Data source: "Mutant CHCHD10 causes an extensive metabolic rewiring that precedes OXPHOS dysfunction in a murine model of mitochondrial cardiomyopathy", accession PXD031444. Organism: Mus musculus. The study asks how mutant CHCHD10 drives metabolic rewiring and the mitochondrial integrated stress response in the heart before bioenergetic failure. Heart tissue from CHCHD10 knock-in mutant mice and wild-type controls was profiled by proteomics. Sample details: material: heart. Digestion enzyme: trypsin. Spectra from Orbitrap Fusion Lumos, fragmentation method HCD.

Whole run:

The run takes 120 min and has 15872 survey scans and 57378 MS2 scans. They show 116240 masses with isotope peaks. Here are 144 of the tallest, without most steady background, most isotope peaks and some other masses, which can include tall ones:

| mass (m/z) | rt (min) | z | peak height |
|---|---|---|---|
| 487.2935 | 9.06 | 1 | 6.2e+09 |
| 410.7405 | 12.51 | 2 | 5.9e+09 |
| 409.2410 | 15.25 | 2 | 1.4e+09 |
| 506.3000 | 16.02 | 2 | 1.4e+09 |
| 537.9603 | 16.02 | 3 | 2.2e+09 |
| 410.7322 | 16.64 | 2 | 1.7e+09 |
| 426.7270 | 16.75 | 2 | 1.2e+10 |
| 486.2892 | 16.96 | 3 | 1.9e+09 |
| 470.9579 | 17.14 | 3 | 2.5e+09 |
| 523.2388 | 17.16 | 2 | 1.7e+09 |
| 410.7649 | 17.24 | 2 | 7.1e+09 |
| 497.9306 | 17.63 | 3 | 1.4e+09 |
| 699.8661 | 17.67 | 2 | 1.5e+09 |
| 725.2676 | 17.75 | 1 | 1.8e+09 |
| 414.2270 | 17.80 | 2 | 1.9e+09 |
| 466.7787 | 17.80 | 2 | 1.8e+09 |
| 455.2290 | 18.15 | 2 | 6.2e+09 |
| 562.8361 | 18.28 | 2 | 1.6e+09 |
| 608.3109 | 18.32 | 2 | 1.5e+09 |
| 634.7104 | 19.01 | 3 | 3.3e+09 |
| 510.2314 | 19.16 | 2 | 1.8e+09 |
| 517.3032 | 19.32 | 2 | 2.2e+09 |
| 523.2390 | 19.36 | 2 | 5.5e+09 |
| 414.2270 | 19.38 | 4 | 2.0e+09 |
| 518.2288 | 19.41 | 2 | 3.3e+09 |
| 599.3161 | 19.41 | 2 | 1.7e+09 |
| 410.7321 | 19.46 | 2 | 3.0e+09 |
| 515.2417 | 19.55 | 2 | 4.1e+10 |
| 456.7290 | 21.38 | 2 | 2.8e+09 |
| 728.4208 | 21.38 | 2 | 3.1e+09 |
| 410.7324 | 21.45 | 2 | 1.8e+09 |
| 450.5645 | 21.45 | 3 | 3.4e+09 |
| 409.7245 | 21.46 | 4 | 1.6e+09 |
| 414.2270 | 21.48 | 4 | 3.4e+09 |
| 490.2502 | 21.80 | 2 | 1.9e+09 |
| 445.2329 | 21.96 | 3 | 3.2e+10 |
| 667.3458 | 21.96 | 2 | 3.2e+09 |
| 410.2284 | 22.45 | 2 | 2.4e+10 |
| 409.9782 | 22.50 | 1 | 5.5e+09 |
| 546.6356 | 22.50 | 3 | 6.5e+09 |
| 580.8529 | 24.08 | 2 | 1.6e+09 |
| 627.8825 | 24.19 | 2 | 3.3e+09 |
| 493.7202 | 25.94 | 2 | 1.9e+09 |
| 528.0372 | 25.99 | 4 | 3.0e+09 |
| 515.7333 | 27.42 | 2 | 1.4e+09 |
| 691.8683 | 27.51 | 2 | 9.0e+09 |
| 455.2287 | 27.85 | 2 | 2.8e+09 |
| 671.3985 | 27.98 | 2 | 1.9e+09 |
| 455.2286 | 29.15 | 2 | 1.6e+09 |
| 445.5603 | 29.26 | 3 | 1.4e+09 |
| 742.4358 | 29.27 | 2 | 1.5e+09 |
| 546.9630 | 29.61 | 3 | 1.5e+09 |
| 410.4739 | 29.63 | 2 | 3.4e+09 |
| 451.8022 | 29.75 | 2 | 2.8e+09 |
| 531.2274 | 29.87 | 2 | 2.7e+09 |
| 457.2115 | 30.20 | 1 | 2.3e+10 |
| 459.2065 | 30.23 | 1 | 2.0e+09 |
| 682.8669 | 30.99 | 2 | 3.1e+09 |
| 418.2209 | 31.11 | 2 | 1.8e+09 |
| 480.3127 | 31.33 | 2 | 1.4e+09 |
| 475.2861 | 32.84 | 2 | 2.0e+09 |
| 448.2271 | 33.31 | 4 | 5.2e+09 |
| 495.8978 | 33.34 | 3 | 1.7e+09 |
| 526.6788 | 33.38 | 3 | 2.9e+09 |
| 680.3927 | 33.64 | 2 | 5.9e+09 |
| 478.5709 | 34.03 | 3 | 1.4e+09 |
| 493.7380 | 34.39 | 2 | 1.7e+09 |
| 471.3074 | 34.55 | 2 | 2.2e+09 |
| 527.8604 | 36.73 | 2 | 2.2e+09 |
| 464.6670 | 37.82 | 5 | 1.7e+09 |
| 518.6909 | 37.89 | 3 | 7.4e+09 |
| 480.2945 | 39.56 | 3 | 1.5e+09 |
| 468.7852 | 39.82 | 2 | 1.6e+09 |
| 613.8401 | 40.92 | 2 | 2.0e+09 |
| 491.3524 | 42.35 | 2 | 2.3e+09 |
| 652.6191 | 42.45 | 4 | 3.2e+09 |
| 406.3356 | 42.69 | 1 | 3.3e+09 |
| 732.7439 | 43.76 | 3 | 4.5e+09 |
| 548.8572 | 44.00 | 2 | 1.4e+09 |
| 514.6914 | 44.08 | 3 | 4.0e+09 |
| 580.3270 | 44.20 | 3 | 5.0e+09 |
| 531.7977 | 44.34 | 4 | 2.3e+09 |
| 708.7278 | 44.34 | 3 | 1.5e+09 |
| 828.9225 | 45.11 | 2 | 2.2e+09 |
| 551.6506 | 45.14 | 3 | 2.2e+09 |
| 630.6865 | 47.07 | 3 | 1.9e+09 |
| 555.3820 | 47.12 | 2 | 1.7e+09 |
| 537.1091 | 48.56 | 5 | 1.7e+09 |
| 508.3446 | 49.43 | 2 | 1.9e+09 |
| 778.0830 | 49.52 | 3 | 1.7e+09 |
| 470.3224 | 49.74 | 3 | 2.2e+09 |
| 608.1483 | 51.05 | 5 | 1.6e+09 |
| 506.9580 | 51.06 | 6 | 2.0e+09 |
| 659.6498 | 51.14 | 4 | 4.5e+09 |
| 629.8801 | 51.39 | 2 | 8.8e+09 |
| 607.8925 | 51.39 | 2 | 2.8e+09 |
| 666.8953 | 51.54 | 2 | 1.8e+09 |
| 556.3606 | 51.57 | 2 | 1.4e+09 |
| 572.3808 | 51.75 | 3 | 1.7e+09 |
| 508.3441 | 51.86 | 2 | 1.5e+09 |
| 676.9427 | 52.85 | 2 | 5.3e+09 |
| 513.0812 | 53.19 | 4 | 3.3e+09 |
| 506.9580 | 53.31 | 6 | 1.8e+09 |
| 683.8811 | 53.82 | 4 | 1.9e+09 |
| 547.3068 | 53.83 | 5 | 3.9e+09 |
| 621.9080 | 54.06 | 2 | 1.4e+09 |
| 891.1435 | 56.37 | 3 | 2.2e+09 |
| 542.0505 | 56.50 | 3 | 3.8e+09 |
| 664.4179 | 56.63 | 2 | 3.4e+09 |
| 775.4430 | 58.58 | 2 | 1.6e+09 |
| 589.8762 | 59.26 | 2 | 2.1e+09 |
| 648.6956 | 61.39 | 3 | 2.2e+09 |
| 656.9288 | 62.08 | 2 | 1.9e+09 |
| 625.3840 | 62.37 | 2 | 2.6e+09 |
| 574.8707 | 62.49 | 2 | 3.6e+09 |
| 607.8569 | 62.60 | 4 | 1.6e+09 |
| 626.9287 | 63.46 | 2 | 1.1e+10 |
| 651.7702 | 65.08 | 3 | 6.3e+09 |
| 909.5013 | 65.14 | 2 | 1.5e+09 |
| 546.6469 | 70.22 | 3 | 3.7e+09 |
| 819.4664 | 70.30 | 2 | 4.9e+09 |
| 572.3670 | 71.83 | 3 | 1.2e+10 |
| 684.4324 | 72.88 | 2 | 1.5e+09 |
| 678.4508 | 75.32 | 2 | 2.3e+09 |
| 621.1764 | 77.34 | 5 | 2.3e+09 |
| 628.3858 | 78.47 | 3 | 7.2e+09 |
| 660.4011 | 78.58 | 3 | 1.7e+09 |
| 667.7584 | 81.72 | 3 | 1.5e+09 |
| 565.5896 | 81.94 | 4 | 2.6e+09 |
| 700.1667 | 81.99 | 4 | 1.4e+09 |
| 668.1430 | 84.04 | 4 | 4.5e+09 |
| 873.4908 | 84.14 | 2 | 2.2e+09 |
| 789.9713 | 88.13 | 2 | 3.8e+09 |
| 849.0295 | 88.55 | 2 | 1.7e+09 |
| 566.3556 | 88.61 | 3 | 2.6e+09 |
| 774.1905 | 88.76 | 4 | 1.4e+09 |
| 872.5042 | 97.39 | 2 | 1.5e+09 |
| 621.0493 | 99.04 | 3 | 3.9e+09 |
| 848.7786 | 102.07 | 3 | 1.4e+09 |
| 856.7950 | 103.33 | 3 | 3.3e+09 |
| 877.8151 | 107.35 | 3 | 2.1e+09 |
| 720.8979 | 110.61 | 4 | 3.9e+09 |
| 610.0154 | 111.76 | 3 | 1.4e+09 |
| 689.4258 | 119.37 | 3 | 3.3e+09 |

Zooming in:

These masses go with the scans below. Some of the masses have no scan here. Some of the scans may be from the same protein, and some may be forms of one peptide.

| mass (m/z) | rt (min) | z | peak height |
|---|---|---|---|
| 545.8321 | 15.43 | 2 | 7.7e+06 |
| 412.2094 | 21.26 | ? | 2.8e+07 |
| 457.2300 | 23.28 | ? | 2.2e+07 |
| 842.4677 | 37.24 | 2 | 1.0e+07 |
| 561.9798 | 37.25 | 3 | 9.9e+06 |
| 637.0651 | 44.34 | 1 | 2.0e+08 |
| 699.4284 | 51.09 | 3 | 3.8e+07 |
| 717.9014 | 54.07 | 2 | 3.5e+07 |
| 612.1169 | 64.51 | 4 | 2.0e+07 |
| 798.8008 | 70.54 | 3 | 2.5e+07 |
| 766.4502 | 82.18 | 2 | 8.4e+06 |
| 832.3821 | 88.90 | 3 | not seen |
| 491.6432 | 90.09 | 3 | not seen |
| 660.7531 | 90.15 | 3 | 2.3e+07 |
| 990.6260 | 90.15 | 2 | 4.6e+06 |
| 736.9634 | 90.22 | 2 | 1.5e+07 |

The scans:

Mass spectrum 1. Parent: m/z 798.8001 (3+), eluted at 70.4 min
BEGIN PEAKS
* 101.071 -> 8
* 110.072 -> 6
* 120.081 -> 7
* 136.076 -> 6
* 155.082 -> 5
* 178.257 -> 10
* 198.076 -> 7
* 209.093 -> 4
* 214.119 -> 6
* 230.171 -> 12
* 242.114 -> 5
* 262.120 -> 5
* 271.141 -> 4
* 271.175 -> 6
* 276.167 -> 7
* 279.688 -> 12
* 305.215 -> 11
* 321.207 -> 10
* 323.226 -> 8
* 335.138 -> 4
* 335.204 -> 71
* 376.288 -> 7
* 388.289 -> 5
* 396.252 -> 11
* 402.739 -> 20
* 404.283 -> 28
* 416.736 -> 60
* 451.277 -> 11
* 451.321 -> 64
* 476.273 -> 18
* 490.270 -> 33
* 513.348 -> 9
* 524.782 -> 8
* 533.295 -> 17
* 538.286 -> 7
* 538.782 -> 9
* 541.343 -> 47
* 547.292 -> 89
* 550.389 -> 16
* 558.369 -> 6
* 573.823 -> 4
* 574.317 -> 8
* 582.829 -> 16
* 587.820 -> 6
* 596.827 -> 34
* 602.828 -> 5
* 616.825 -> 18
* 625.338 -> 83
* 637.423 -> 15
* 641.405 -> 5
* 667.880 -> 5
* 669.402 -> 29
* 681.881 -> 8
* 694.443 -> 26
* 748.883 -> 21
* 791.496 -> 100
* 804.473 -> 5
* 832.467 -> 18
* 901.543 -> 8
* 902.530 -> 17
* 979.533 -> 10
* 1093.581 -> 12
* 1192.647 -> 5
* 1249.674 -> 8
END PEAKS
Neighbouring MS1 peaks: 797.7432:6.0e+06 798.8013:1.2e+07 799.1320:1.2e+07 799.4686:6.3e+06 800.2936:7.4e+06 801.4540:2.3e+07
Ion assignments:
| m/z | ion |
|---|---|
| 451.321 | y1 |
| 550.389 | y2 |
| 637.423 | y3 |
| 694.443 | y4 |
| 791.496 | y5 |
| 396.252 | y5++ |
| 404.283 | b1 |
| 541.343 | b2 |
| 271.175 | b2++ |
| 669.402 | b3 |
| 335.204 | b3++ |
| 832.467 | b4 |
| 416.736 | b4++ |
| 979.533 | b5 |
| 490.270 | b5++ |
| 1093.581 | b6 |
| 547.292 | b6++ |
| 1192.647 | b7 |
| 596.827 | b7++ |
| 1249.674 | b8 |
| 625.338 | b8++ |
| 681.881 | b9++ |
| 901.543 | y6-H2O |
| 902.530 | y6-NH3 |
| 451.277 | y6-H2O++ |
| 538.286 | b6-H2O++ |
| 538.782 | b6-NH3++ |
| 587.820 | b7-H2O++ |
| 616.825 | b8-NH3++ |
| 376.288 | a1 |
| 513.348 | a2 |
| 641.405 | a3 |
| 804.473 | a4 |
| 155.082 | PG internal |
| 214.119 | NV internal |
| 242.114 | PGS internal |
| 262.120 | FN internal |
| 271.141 | NVG internal |
| 101.071 | imm(Q) |
| 110.072 | imm(H) |
| 120.081 | imm(F) |
| 136.076 | imm(Y) |
| 305.215 | whole tag |
First choice: (+304.21)-VHQYFNVGLIQPGSVK(+304.21)
P(correct): 99%

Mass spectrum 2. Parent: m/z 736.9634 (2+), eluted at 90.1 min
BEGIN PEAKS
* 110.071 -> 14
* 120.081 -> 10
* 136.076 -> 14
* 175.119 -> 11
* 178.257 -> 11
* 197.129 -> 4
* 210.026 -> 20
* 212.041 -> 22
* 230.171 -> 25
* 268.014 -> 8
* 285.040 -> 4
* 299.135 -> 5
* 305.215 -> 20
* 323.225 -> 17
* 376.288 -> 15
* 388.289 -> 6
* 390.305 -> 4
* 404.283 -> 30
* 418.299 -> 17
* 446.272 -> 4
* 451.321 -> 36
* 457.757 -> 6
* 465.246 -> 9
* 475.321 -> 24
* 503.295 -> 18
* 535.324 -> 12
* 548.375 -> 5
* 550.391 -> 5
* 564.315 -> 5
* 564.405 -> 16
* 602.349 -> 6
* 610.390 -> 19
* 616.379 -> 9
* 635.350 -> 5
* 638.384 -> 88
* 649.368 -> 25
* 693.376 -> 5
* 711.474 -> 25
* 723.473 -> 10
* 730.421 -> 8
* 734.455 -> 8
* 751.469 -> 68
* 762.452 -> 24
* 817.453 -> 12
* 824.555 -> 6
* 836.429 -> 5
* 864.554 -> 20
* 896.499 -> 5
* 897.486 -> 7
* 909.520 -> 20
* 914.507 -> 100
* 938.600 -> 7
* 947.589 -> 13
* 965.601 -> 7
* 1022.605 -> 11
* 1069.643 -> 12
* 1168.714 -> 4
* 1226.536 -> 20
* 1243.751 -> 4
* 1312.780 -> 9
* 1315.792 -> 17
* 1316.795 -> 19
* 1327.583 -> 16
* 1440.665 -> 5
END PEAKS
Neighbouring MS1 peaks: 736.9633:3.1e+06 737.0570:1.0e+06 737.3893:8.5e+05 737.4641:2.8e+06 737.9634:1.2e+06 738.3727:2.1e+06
Ion assignments:
| m/z | ion |
|---|---|
| 451.321 | y1 |
| 564.405 | y2 |
| 711.474 | y3 |
| 824.555 | y4 |
| 938.600 | y5 |
| 1069.643 | y6 |
| 404.283 | b1 |
| 535.324 | b2 |
| 649.368 | b3 |
| 762.452 | b4 |
| 909.520 | b5 |
| 1022.605 | b6 |
| 376.288 | a1 |
| 734.455 | a4 |
| 120.081 | imm(F) |
| 305.215 | whole tag |
First choice: (+304.21)-VMNIFLK(+304.21)
P(correct): 99%

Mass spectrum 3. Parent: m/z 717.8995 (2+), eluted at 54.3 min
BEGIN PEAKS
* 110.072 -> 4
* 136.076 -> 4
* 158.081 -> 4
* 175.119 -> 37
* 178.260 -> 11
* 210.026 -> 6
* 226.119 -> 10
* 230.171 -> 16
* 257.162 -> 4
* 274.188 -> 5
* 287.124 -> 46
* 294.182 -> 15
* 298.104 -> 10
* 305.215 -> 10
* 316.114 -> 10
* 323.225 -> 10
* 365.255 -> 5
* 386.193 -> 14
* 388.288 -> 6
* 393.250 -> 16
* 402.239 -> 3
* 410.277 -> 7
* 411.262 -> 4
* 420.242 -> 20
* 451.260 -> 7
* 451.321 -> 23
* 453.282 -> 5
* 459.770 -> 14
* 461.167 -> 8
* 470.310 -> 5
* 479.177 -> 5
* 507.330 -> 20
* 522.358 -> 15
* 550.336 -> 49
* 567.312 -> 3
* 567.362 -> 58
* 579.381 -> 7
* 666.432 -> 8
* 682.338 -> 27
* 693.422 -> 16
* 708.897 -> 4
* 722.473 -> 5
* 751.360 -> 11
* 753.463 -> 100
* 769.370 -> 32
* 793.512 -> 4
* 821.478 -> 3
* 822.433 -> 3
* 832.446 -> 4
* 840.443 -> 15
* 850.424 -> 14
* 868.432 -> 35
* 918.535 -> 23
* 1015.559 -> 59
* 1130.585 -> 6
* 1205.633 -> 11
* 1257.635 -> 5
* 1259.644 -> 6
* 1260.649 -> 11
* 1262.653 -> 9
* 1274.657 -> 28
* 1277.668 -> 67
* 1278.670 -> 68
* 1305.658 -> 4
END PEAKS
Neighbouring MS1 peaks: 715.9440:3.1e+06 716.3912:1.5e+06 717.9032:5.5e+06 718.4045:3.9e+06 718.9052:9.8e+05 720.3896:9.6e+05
Ion assignments:
| m/z | ion |
|---|---|
| 175.119 | y1 |
| 274.188 | y2 |
| 470.310 | y4 |
| 567.362 | y5 |
| 666.432 | y6 |
| 753.463 | y7 |
| 1015.559 | y9 |
| 420.242 | b1 |
| 567.312 | b2 |
| 682.338 | b3 |
| 769.370 | b4 |
| 868.432 | b5 |
| 257.162 | y2-NH3 |
| 453.282 | y4-NH3 |
| 550.336 | y5-NH3 |
| 751.360 | b4-H2O |
| 850.424 | b5-H2O |
| 840.443 | a5 |
| 708.897 | prec-H2O++ |
| 294.182 | VPP internal |
| 393.250 | VPPV internal |
| 305.215 | whole tag |
First choice: (+304.21)-DFDSVPPVVR
P(correct): 99%

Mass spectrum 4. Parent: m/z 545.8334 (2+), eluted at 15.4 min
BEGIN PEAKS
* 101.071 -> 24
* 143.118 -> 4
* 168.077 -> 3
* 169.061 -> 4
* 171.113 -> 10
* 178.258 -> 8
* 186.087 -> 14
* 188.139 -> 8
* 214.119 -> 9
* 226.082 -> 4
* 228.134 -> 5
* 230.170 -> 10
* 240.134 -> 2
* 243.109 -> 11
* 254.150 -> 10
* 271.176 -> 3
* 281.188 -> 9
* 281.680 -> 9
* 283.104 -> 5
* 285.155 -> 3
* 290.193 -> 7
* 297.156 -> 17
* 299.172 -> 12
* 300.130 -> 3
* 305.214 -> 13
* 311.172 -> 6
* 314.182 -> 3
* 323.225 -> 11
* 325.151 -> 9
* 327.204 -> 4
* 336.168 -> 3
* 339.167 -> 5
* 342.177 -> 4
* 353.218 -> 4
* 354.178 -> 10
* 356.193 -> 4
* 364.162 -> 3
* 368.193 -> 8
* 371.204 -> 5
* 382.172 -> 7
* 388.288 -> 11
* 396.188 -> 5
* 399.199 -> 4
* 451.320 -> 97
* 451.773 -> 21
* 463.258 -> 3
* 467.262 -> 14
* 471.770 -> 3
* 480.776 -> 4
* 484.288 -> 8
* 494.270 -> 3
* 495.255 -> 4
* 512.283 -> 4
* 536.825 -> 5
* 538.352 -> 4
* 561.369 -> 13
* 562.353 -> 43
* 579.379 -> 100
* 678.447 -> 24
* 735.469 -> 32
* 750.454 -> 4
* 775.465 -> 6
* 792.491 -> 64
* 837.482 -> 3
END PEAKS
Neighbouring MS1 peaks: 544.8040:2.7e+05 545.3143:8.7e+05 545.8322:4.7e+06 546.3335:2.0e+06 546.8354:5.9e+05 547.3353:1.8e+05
Ion assignments:
| m/z | ion |
|---|---|
| 451.320 | y1 |
| 579.379 | y2 |
| 678.447 | y3 |
| 735.469 | y4 |
| 792.491 | y5 |
| 171.113 | b2 |
| 299.172 | b3 |
| 356.193 | b4 |
| 512.283 | b6 |
| 561.369 | y2-H2O |
| 562.353 | y2-NH3 |
| 775.465 | y5-NH3 |
| 480.776 | y7-NH3++ |
| 339.167 | b4-NH3 |
| 396.188 | b5-NH3 |
| 494.270 | b6-H2O |
| 495.255 | b6-NH3 |
| 143.118 | a2 |
| 271.176 | a3 |
| 484.288 | a6 |
| 536.825 | prec-H2O++ |
| 186.087 | GQ internal |
| 214.119 | GGV internal |
| 228.134 | VQ internal |
| 243.109 | GQG internal |
| 285.155 | GVQ internal |
| 300.130 | GQGG internal |
| 342.177 | QGGV internal |
| 101.071 | imm(Q) |
| 305.214 | whole tag |
First choice: LGQGGVQK(+304.21)
P(correct): 99%

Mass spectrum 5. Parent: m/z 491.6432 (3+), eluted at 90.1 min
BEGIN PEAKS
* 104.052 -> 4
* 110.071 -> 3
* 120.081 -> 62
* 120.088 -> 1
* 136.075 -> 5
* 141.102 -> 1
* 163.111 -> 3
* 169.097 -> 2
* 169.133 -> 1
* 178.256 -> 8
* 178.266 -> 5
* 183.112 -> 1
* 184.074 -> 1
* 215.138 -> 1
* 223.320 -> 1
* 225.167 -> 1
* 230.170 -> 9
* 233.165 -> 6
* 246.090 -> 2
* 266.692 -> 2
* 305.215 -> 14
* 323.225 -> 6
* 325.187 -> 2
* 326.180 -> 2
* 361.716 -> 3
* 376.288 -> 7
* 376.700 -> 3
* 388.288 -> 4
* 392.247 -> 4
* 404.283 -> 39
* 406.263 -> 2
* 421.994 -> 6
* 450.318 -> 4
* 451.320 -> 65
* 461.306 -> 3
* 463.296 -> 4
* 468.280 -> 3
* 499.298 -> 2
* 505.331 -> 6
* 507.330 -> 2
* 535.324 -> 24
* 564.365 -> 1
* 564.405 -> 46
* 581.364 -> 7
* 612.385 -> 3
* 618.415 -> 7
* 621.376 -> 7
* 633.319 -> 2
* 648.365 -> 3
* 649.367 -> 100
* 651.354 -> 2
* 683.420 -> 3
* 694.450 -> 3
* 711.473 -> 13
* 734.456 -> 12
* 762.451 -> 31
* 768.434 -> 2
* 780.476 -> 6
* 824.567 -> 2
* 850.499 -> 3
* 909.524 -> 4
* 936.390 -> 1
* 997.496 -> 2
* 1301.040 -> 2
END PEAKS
The same neutral mass as scan 2, in a different charge state and at about the same time. Shared peaks include scan 2's b1, b2, b3, b4, b5, y1, y2 and y3.
Ion assignments:
| m/z | ion |
|---|---|
| 451.320 | y1 |
| 564.405 | y2 |
| 711.473 | y3 |
| 404.283 | b1 |
| 535.324 | b2 |
| 649.367 | b3 |
| 762.451 | b4 |
| 909.524 | b5 |
| 694.450 | y3-NH3 |
| 376.288 | a1 |
| 507.330 | a2 |
| 621.376 | a3 |
| 734.456 | a4 |
| 246.090 | MN internal |
| 104.052 | imm(M) |
| 120.081 | imm(F) |
| 305.215 | whole tag |
First choice: (+304.21)-VMNIFLK(+304.21)
P(correct): 99%

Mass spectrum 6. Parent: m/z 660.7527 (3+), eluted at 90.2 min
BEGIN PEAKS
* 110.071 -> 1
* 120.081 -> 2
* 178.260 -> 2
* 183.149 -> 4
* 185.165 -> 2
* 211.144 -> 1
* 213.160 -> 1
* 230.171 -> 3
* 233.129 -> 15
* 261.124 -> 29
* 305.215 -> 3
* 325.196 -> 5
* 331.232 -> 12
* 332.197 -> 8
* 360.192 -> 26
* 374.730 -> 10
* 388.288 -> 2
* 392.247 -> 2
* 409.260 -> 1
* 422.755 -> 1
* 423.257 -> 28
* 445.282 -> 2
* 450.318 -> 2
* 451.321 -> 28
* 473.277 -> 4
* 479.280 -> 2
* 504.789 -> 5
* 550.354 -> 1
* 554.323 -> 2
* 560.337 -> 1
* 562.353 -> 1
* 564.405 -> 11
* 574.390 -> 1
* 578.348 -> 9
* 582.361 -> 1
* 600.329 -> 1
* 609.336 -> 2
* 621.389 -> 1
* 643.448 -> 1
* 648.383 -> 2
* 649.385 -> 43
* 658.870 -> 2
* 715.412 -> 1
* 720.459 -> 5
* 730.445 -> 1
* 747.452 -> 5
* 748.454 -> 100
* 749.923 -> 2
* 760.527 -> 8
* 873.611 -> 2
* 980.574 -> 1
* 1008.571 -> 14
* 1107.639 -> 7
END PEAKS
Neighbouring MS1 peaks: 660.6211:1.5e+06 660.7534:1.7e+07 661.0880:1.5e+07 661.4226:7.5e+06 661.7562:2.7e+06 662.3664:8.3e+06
Ion assignments:
| m/z | ion |
|---|---|
| 451.321 | y1 |
| 564.405 | y2 |
| 331.232 | y3++ |
| 760.527 | y4 |
| 873.611 | y5 |
| 392.247 | b1 |
| 479.280 | b2 |
| 578.348 | b3 |
| 649.385 | b4 |
| 748.454 | b5 |
| 1008.571 | b7 |
| 1107.639 | b8 |
| 643.448 | y3-H2O |
| 560.337 | b3-H2O |
| 730.445 | b5-H2O |
| 550.354 | a3 |
| 621.389 | a4 |
| 720.459 | a5 |
| 980.574 | a7 |
| 183.149 | PL-CO internal |
| 185.165 | VI-CO internal |
| 211.144 | PL internal |
| 213.160 | VI internal |
| 233.129 | PY-CO internal |
| 261.124 | PY internal |
| 360.192 | VPY internal |
| 473.277 | PYVI internal |
| 305.215 | whole tag |
First choice: (+304.21)-SSVAVPYVIVPLK(+304.21)
P(correct): 99%

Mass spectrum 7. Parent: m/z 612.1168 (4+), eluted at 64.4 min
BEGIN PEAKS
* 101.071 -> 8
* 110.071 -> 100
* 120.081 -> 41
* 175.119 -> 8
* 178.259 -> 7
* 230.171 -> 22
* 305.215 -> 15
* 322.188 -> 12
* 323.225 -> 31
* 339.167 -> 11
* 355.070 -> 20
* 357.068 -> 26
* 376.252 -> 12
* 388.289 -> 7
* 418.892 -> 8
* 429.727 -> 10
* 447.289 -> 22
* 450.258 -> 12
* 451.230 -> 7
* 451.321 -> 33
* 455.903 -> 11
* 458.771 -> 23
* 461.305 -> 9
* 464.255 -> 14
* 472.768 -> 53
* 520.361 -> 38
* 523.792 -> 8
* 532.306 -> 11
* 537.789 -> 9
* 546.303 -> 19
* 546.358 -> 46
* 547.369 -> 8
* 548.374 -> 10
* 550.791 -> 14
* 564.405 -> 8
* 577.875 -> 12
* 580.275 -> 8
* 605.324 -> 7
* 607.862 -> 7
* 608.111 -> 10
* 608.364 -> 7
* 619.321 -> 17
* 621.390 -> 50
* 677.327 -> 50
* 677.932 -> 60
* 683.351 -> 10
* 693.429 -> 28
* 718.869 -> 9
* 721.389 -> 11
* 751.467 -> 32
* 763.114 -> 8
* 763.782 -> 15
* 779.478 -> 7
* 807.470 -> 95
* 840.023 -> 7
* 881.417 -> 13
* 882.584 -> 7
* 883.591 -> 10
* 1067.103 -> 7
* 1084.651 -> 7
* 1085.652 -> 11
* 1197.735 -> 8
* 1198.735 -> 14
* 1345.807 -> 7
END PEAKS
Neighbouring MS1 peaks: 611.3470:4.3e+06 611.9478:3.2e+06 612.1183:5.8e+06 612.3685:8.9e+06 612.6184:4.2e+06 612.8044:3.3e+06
Ion assignments:
| m/z | ion |
|---|---|
| 451.321 | y1 |
| 520.361 | y4++ |
| 577.875 | y5++ |
| 621.390 | y6++ |
| 677.932 | y7++ |
| 751.467 | y8++ |
| 376.252 | b1 |
| 447.289 | b2 |
| 546.358 | b3 |
| 693.429 | b4 |
| 807.470 | b5 |
| 472.768 | b6++ |
| 546.303 | b7++ |
| 464.255 | b6-NH3++ |
| 537.789 | b7-NH3++ |
| 779.478 | a5 |
| 607.862 | prec-NH3++++ |
| 110.071 | imm(H) |
| 120.081 | imm(F) |
| 305.215 | whole tag |
| 608.111 | prec-NH3++++ iso1 |
| 608.364 | prec-NH3++++ iso2 |
First choice: (+304.21)-AAVFNHFISDGVK(+304.21)K(+304.21)
P(correct): 99%

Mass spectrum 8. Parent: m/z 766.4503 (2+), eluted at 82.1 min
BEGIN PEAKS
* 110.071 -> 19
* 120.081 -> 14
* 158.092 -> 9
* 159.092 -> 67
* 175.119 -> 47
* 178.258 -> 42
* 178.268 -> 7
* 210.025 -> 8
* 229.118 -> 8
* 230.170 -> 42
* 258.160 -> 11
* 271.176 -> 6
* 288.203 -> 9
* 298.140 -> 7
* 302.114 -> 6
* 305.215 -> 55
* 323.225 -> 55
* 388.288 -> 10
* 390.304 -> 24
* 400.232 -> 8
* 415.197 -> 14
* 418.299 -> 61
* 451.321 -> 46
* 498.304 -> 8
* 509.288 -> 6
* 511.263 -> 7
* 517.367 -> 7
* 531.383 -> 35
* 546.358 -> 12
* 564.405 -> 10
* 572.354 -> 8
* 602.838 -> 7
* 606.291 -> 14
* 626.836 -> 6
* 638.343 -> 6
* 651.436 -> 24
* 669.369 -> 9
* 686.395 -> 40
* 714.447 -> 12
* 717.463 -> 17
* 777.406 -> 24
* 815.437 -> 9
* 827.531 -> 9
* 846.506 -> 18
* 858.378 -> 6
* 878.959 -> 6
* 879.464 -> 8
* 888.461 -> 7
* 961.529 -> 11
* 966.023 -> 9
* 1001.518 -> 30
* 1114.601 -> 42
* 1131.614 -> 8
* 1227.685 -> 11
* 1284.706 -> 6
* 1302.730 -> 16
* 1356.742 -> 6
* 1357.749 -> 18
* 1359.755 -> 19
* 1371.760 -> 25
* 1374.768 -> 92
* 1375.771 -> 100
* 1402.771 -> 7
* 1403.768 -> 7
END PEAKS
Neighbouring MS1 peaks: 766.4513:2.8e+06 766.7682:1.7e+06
Ion assignments:
| m/z | ion |
|---|---|
| 175.119 | y1 |
| 288.203 | y2 |
| 572.354 | y5 |
| 686.395 | y6 |
| 815.437 | y7 |
| 1001.518 | y8 |
| 1114.601 | y9 |
| 418.299 | b1 |
| 531.383 | b2 |
| 717.463 | b3 |
| 846.506 | b4 |
| 1131.614 | b7 |
| 158.092 | y1-NH3 |
| 271.176 | y2-NH3 |
| 498.304 | y4-NH3 |
| 669.369 | y6-NH3 |
| 390.304 | a1 |
| 159.092 | imm(W) |
| 305.215 | whole tag |
First choice: (+304.21)-LLWENGNLLR
P(correct): 99%

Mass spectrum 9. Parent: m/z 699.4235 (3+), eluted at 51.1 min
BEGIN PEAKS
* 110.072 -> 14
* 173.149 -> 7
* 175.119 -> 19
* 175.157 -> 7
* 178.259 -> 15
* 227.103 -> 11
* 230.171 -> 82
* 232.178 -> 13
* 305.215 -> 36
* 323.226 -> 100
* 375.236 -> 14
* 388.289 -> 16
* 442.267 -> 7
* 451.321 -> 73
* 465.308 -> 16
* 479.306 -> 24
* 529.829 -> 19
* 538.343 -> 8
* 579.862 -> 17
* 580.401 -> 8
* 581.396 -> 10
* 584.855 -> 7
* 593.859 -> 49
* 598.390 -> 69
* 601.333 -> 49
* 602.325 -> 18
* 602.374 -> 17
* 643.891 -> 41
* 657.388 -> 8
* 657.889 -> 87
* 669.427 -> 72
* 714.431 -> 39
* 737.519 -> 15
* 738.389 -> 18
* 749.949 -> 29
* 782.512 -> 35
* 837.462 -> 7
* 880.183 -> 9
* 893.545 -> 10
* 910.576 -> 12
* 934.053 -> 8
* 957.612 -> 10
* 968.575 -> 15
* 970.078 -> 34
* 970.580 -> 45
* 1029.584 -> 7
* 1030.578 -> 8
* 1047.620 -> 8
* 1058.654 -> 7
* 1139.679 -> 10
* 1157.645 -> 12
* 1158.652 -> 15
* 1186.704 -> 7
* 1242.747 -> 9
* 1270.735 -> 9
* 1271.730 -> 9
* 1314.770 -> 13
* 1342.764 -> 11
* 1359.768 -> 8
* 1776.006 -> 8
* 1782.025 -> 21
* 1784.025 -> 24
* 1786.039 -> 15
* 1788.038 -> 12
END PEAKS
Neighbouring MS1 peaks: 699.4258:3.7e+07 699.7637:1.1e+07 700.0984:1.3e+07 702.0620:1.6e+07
Ion assignments:
| m/z | ion |
|---|---|
| 451.321 | y1 |
| 598.390 | y2 |
| 669.427 | y3 |
| 782.512 | y4 |
| 910.576 | y5 |
| 1139.679 | y7 |
| 1359.768 | y9 |
| 737.519 | b1 |
| 957.612 | b3 |
| 479.306 | b3++ |
| 1058.654 | b4 |
| 529.829 | b4++ |
| 1186.704 | b5 |
| 593.859 | b5++ |
| 1314.770 | b6 |
| 657.889 | b6++ |
| 714.431 | b7++ |
| 749.949 | b8++ |
| 893.545 | y5-NH3 |
| 584.855 | b5-H2O++ |
| 305.215 | whole tag |
First choice: (+304.21)-K(+304.21)GYTQQLAFK(+304.21)
P(correct): 90%

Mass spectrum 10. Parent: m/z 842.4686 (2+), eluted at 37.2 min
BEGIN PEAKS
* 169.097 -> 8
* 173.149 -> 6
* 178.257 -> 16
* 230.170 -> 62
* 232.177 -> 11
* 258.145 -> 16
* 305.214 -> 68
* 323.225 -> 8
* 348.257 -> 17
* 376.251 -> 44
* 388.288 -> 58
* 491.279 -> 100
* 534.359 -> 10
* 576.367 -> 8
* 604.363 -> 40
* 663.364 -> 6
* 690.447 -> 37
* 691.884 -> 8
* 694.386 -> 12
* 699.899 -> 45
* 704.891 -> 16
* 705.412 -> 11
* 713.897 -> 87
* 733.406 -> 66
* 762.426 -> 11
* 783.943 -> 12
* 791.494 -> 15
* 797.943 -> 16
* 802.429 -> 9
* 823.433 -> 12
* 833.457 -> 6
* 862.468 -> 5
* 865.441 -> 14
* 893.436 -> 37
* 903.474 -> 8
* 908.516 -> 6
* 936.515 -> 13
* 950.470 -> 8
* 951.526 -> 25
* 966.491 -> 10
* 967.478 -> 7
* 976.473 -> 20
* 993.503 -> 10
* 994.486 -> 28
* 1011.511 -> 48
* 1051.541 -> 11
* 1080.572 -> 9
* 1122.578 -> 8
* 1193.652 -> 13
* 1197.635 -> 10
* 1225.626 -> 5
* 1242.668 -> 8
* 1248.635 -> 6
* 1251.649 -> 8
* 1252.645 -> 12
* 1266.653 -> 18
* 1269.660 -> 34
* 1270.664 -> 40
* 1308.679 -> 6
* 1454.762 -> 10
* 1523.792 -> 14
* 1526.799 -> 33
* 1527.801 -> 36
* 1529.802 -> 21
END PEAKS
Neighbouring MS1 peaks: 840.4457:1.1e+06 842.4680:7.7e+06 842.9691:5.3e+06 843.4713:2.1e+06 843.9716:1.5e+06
Ion assignments:
| m/z | ion |
|---|---|
| 258.145 | y3 |
| 690.447 | y4 |
| 791.494 | y5 |
| 951.526 | y6 |
| 1080.572 | y7 |
| 1193.652 | y8 |
| 1308.679 | y9 |
| 376.251 | b1 |
| 491.279 | b2 |
| 604.363 | b3 |
| 733.406 | b4 |
| 893.436 | b5 |
| 994.486 | b6 |
| 713.897 | b7++ |
| 762.426 | b8++ |
| 797.943 | b9++ |
| 976.473 | b6-H2O |
| 704.891 | b7-H2O++ |
| 348.257 | a1 |
| 576.367 | a3 |
| 705.412 | a4 |
| 865.441 | a5 |
| 966.491 | a6 |
| 833.457 | prec-H2O++ |
| 169.097 | PA internal |
| 534.359 | TK(+304.21) internal |
| 694.386 | C(+57.02)TK(+304.21) internal |
| 823.433 | EC(+57.02)TK(+304.21) internal |
| 305.214 | whole tag |
First choice: (+304.21)-ADLEC(+57.02)TK(+304.21)PAA
P(correct): 99%

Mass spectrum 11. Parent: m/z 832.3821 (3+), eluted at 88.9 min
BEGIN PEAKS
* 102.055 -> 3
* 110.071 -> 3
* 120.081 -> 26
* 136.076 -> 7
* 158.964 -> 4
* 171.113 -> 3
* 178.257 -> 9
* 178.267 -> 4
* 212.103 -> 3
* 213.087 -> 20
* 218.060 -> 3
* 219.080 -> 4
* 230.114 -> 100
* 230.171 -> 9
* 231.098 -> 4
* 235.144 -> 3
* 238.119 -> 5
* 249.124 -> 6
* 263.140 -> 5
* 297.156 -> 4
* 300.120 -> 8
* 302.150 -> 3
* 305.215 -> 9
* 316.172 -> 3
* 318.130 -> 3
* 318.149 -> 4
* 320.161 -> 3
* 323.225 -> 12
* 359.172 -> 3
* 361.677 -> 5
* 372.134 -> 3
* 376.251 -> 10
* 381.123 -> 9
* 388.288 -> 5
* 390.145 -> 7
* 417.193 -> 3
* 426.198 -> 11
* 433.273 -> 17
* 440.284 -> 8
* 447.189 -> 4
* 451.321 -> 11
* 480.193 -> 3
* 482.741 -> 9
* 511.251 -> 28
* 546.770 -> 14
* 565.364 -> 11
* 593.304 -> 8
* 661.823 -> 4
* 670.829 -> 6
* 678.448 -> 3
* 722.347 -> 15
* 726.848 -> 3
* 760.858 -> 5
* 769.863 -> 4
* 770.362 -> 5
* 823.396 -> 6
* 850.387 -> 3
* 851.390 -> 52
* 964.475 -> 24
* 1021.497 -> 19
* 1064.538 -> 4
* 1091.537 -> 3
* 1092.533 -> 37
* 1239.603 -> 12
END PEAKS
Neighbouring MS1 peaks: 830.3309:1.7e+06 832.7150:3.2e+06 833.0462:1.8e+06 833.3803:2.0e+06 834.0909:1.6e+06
Ion assignments:
| m/z | ion |
|---|---|
| 230.114 | y2 |
| 390.145 | y3 |
| 433.273 | b1 |
| 593.304 | b2 |
| 722.347 | b3 |
| 851.390 | b4 |
| 964.475 | b5 |
| 1021.497 | b6 |
| 1092.533 | b7 |
| 1239.603 | b8 |
| 212.103 | y2-H2O |
| 213.087 | y2-NH3 |
| 372.134 | y3-H2O |
| 823.396 | a4 |
| 1064.538 | a7 |
| 171.113 | LG internal |
| 218.060 | GC(+57.02) internal |
| 219.080 | SM internal |
| 231.098 | TE internal |
| 235.144 | VY-CO internal |
| 249.124 | FT internal |
| 263.140 | VY internal |
| 300.120 | TES-H2O internal |
| 302.150 | AFT-H2O internal |
| 318.130 | TES internal |
| 318.149 | SMV internal |
| 320.161 | AFT internal |
| 381.123 | YGC(+57.02) internal |
| 447.189 | ESMV internal |
| 480.193 | VYGC(+57.02) internal |
| 102.055 | imm(E) |
| 120.081 | imm(F) |
| 136.076 | imm(Y) |
| 305.215 | whole tag |
First choice: (+304.21)-QC(+57.02)EELGAFTESMVVYGC(+57.02)PN
P(correct): 99%

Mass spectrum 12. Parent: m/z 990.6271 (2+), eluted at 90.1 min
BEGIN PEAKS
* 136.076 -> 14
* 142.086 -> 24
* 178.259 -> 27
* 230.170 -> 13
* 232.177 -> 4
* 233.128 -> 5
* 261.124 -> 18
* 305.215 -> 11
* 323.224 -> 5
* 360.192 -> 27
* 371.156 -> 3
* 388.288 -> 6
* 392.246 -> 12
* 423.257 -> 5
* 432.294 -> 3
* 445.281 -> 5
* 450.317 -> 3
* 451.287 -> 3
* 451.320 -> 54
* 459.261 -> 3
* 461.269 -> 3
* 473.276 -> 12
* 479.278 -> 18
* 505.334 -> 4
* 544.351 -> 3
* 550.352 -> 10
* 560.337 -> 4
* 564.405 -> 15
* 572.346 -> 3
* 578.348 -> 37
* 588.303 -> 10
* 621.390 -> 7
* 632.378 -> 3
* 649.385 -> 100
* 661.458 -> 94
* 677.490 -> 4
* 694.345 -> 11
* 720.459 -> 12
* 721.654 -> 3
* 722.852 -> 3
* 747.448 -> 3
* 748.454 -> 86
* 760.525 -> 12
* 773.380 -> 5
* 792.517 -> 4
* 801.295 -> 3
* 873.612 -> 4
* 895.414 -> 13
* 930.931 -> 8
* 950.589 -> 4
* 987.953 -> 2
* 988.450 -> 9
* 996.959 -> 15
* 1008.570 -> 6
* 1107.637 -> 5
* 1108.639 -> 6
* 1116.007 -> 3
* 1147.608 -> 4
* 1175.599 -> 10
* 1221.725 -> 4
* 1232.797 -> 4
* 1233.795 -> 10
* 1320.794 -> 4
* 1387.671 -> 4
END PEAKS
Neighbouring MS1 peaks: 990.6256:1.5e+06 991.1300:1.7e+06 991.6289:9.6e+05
The same neutral mass as scan 6, at another charge and at about the same time. Recurring here: that scan's b4, b5, b7, b8, y1, y2, y4 and y5.
Ion assignments:
| m/z | ion |
|---|---|
| 451.320 | y1 |
| 564.405 | y2 |
| 661.458 | y3 |
| 760.525 | y4 |
| 873.612 | y5 |
| 1232.797 | y8 |
| 392.246 | b1 |
| 479.278 | b2 |
| 578.348 | b3 |
| 649.385 | b4 |
| 748.454 | b5 |
| 1008.570 | b7 |
| 1107.637 | b8 |
| 461.269 | b2-H2O |
| 560.337 | b3-H2O |
| 451.287 | a2 |
| 550.352 | a3 |
| 621.390 | a4 |
| 720.459 | a5 |
| 233.128 | PY-CO internal |
| 261.124 | PY internal |
| 360.192 | VPY internal |
| 459.261 | VPYV internal |
| 473.276 | PYVI internal |
| 572.346 | PYVIV internal |
| 136.076 | imm(Y) |
| 305.215 | whole tag |
First choice: (+304.21)-SSVAVPYVIVPLK(+304.21)
P(correct): 99%

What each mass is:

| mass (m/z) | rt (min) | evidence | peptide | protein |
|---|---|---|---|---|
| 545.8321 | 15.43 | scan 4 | LGQGGVQK(+304.21) | C3 |
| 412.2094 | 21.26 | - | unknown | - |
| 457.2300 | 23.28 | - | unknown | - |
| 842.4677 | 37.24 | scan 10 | (+304.21)-ADLEC(+57.02)TK(+304.21)PAA | C3 |
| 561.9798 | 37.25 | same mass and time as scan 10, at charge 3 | (+304.21)-ADLEC(+57.02)TK(+304.21)PAA | C3 |
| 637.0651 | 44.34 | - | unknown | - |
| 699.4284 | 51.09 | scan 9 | (+304.21)-K(+304.21)GYTQQLAFK(+304.21) | C3 |
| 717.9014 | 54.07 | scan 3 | (+304.21)-DFDSVPPVVR | C3 |
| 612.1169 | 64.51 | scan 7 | (+304.21)-AAVFNHFISDGVK(+304.21)K(+304.21) | C3 |
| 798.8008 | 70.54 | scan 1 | (+304.21)-VHQYFNVGLIQPGSVK(+304.21) | C3 |
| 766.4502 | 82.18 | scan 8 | (+304.21)-LLWENGNLLR | C3 |
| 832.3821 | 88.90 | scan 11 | (+304.21)-QC(+57.02)EELGAFTESMVVYGC(+57.02)PN | C3 |
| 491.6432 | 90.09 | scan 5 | (+304.21)-VMNIFLK(+304.21) | C3 |
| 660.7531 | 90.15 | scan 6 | (+304.21)-SSVAVPYVIVPLK(+304.21) | C3 |
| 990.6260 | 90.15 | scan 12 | (+304.21)-SSVAVPYVIVPLK(+304.21) | C3 |
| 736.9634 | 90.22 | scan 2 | (+304.21)-VMNIFLK(+304.21) | C3 |

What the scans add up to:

- Scans 1, 2, 3, 4, 5, 6, 7, 8, 9, 10, 11 and 12: 10 peptides of Complement C3 (C3, P01027). These scans cover residues 657-666, 790-796, 892-904, 914-927, 952-959, 1051-1060, 1245-1254, 1311-1320, 1463-1478 and 1645-1663 of its 1663 residues.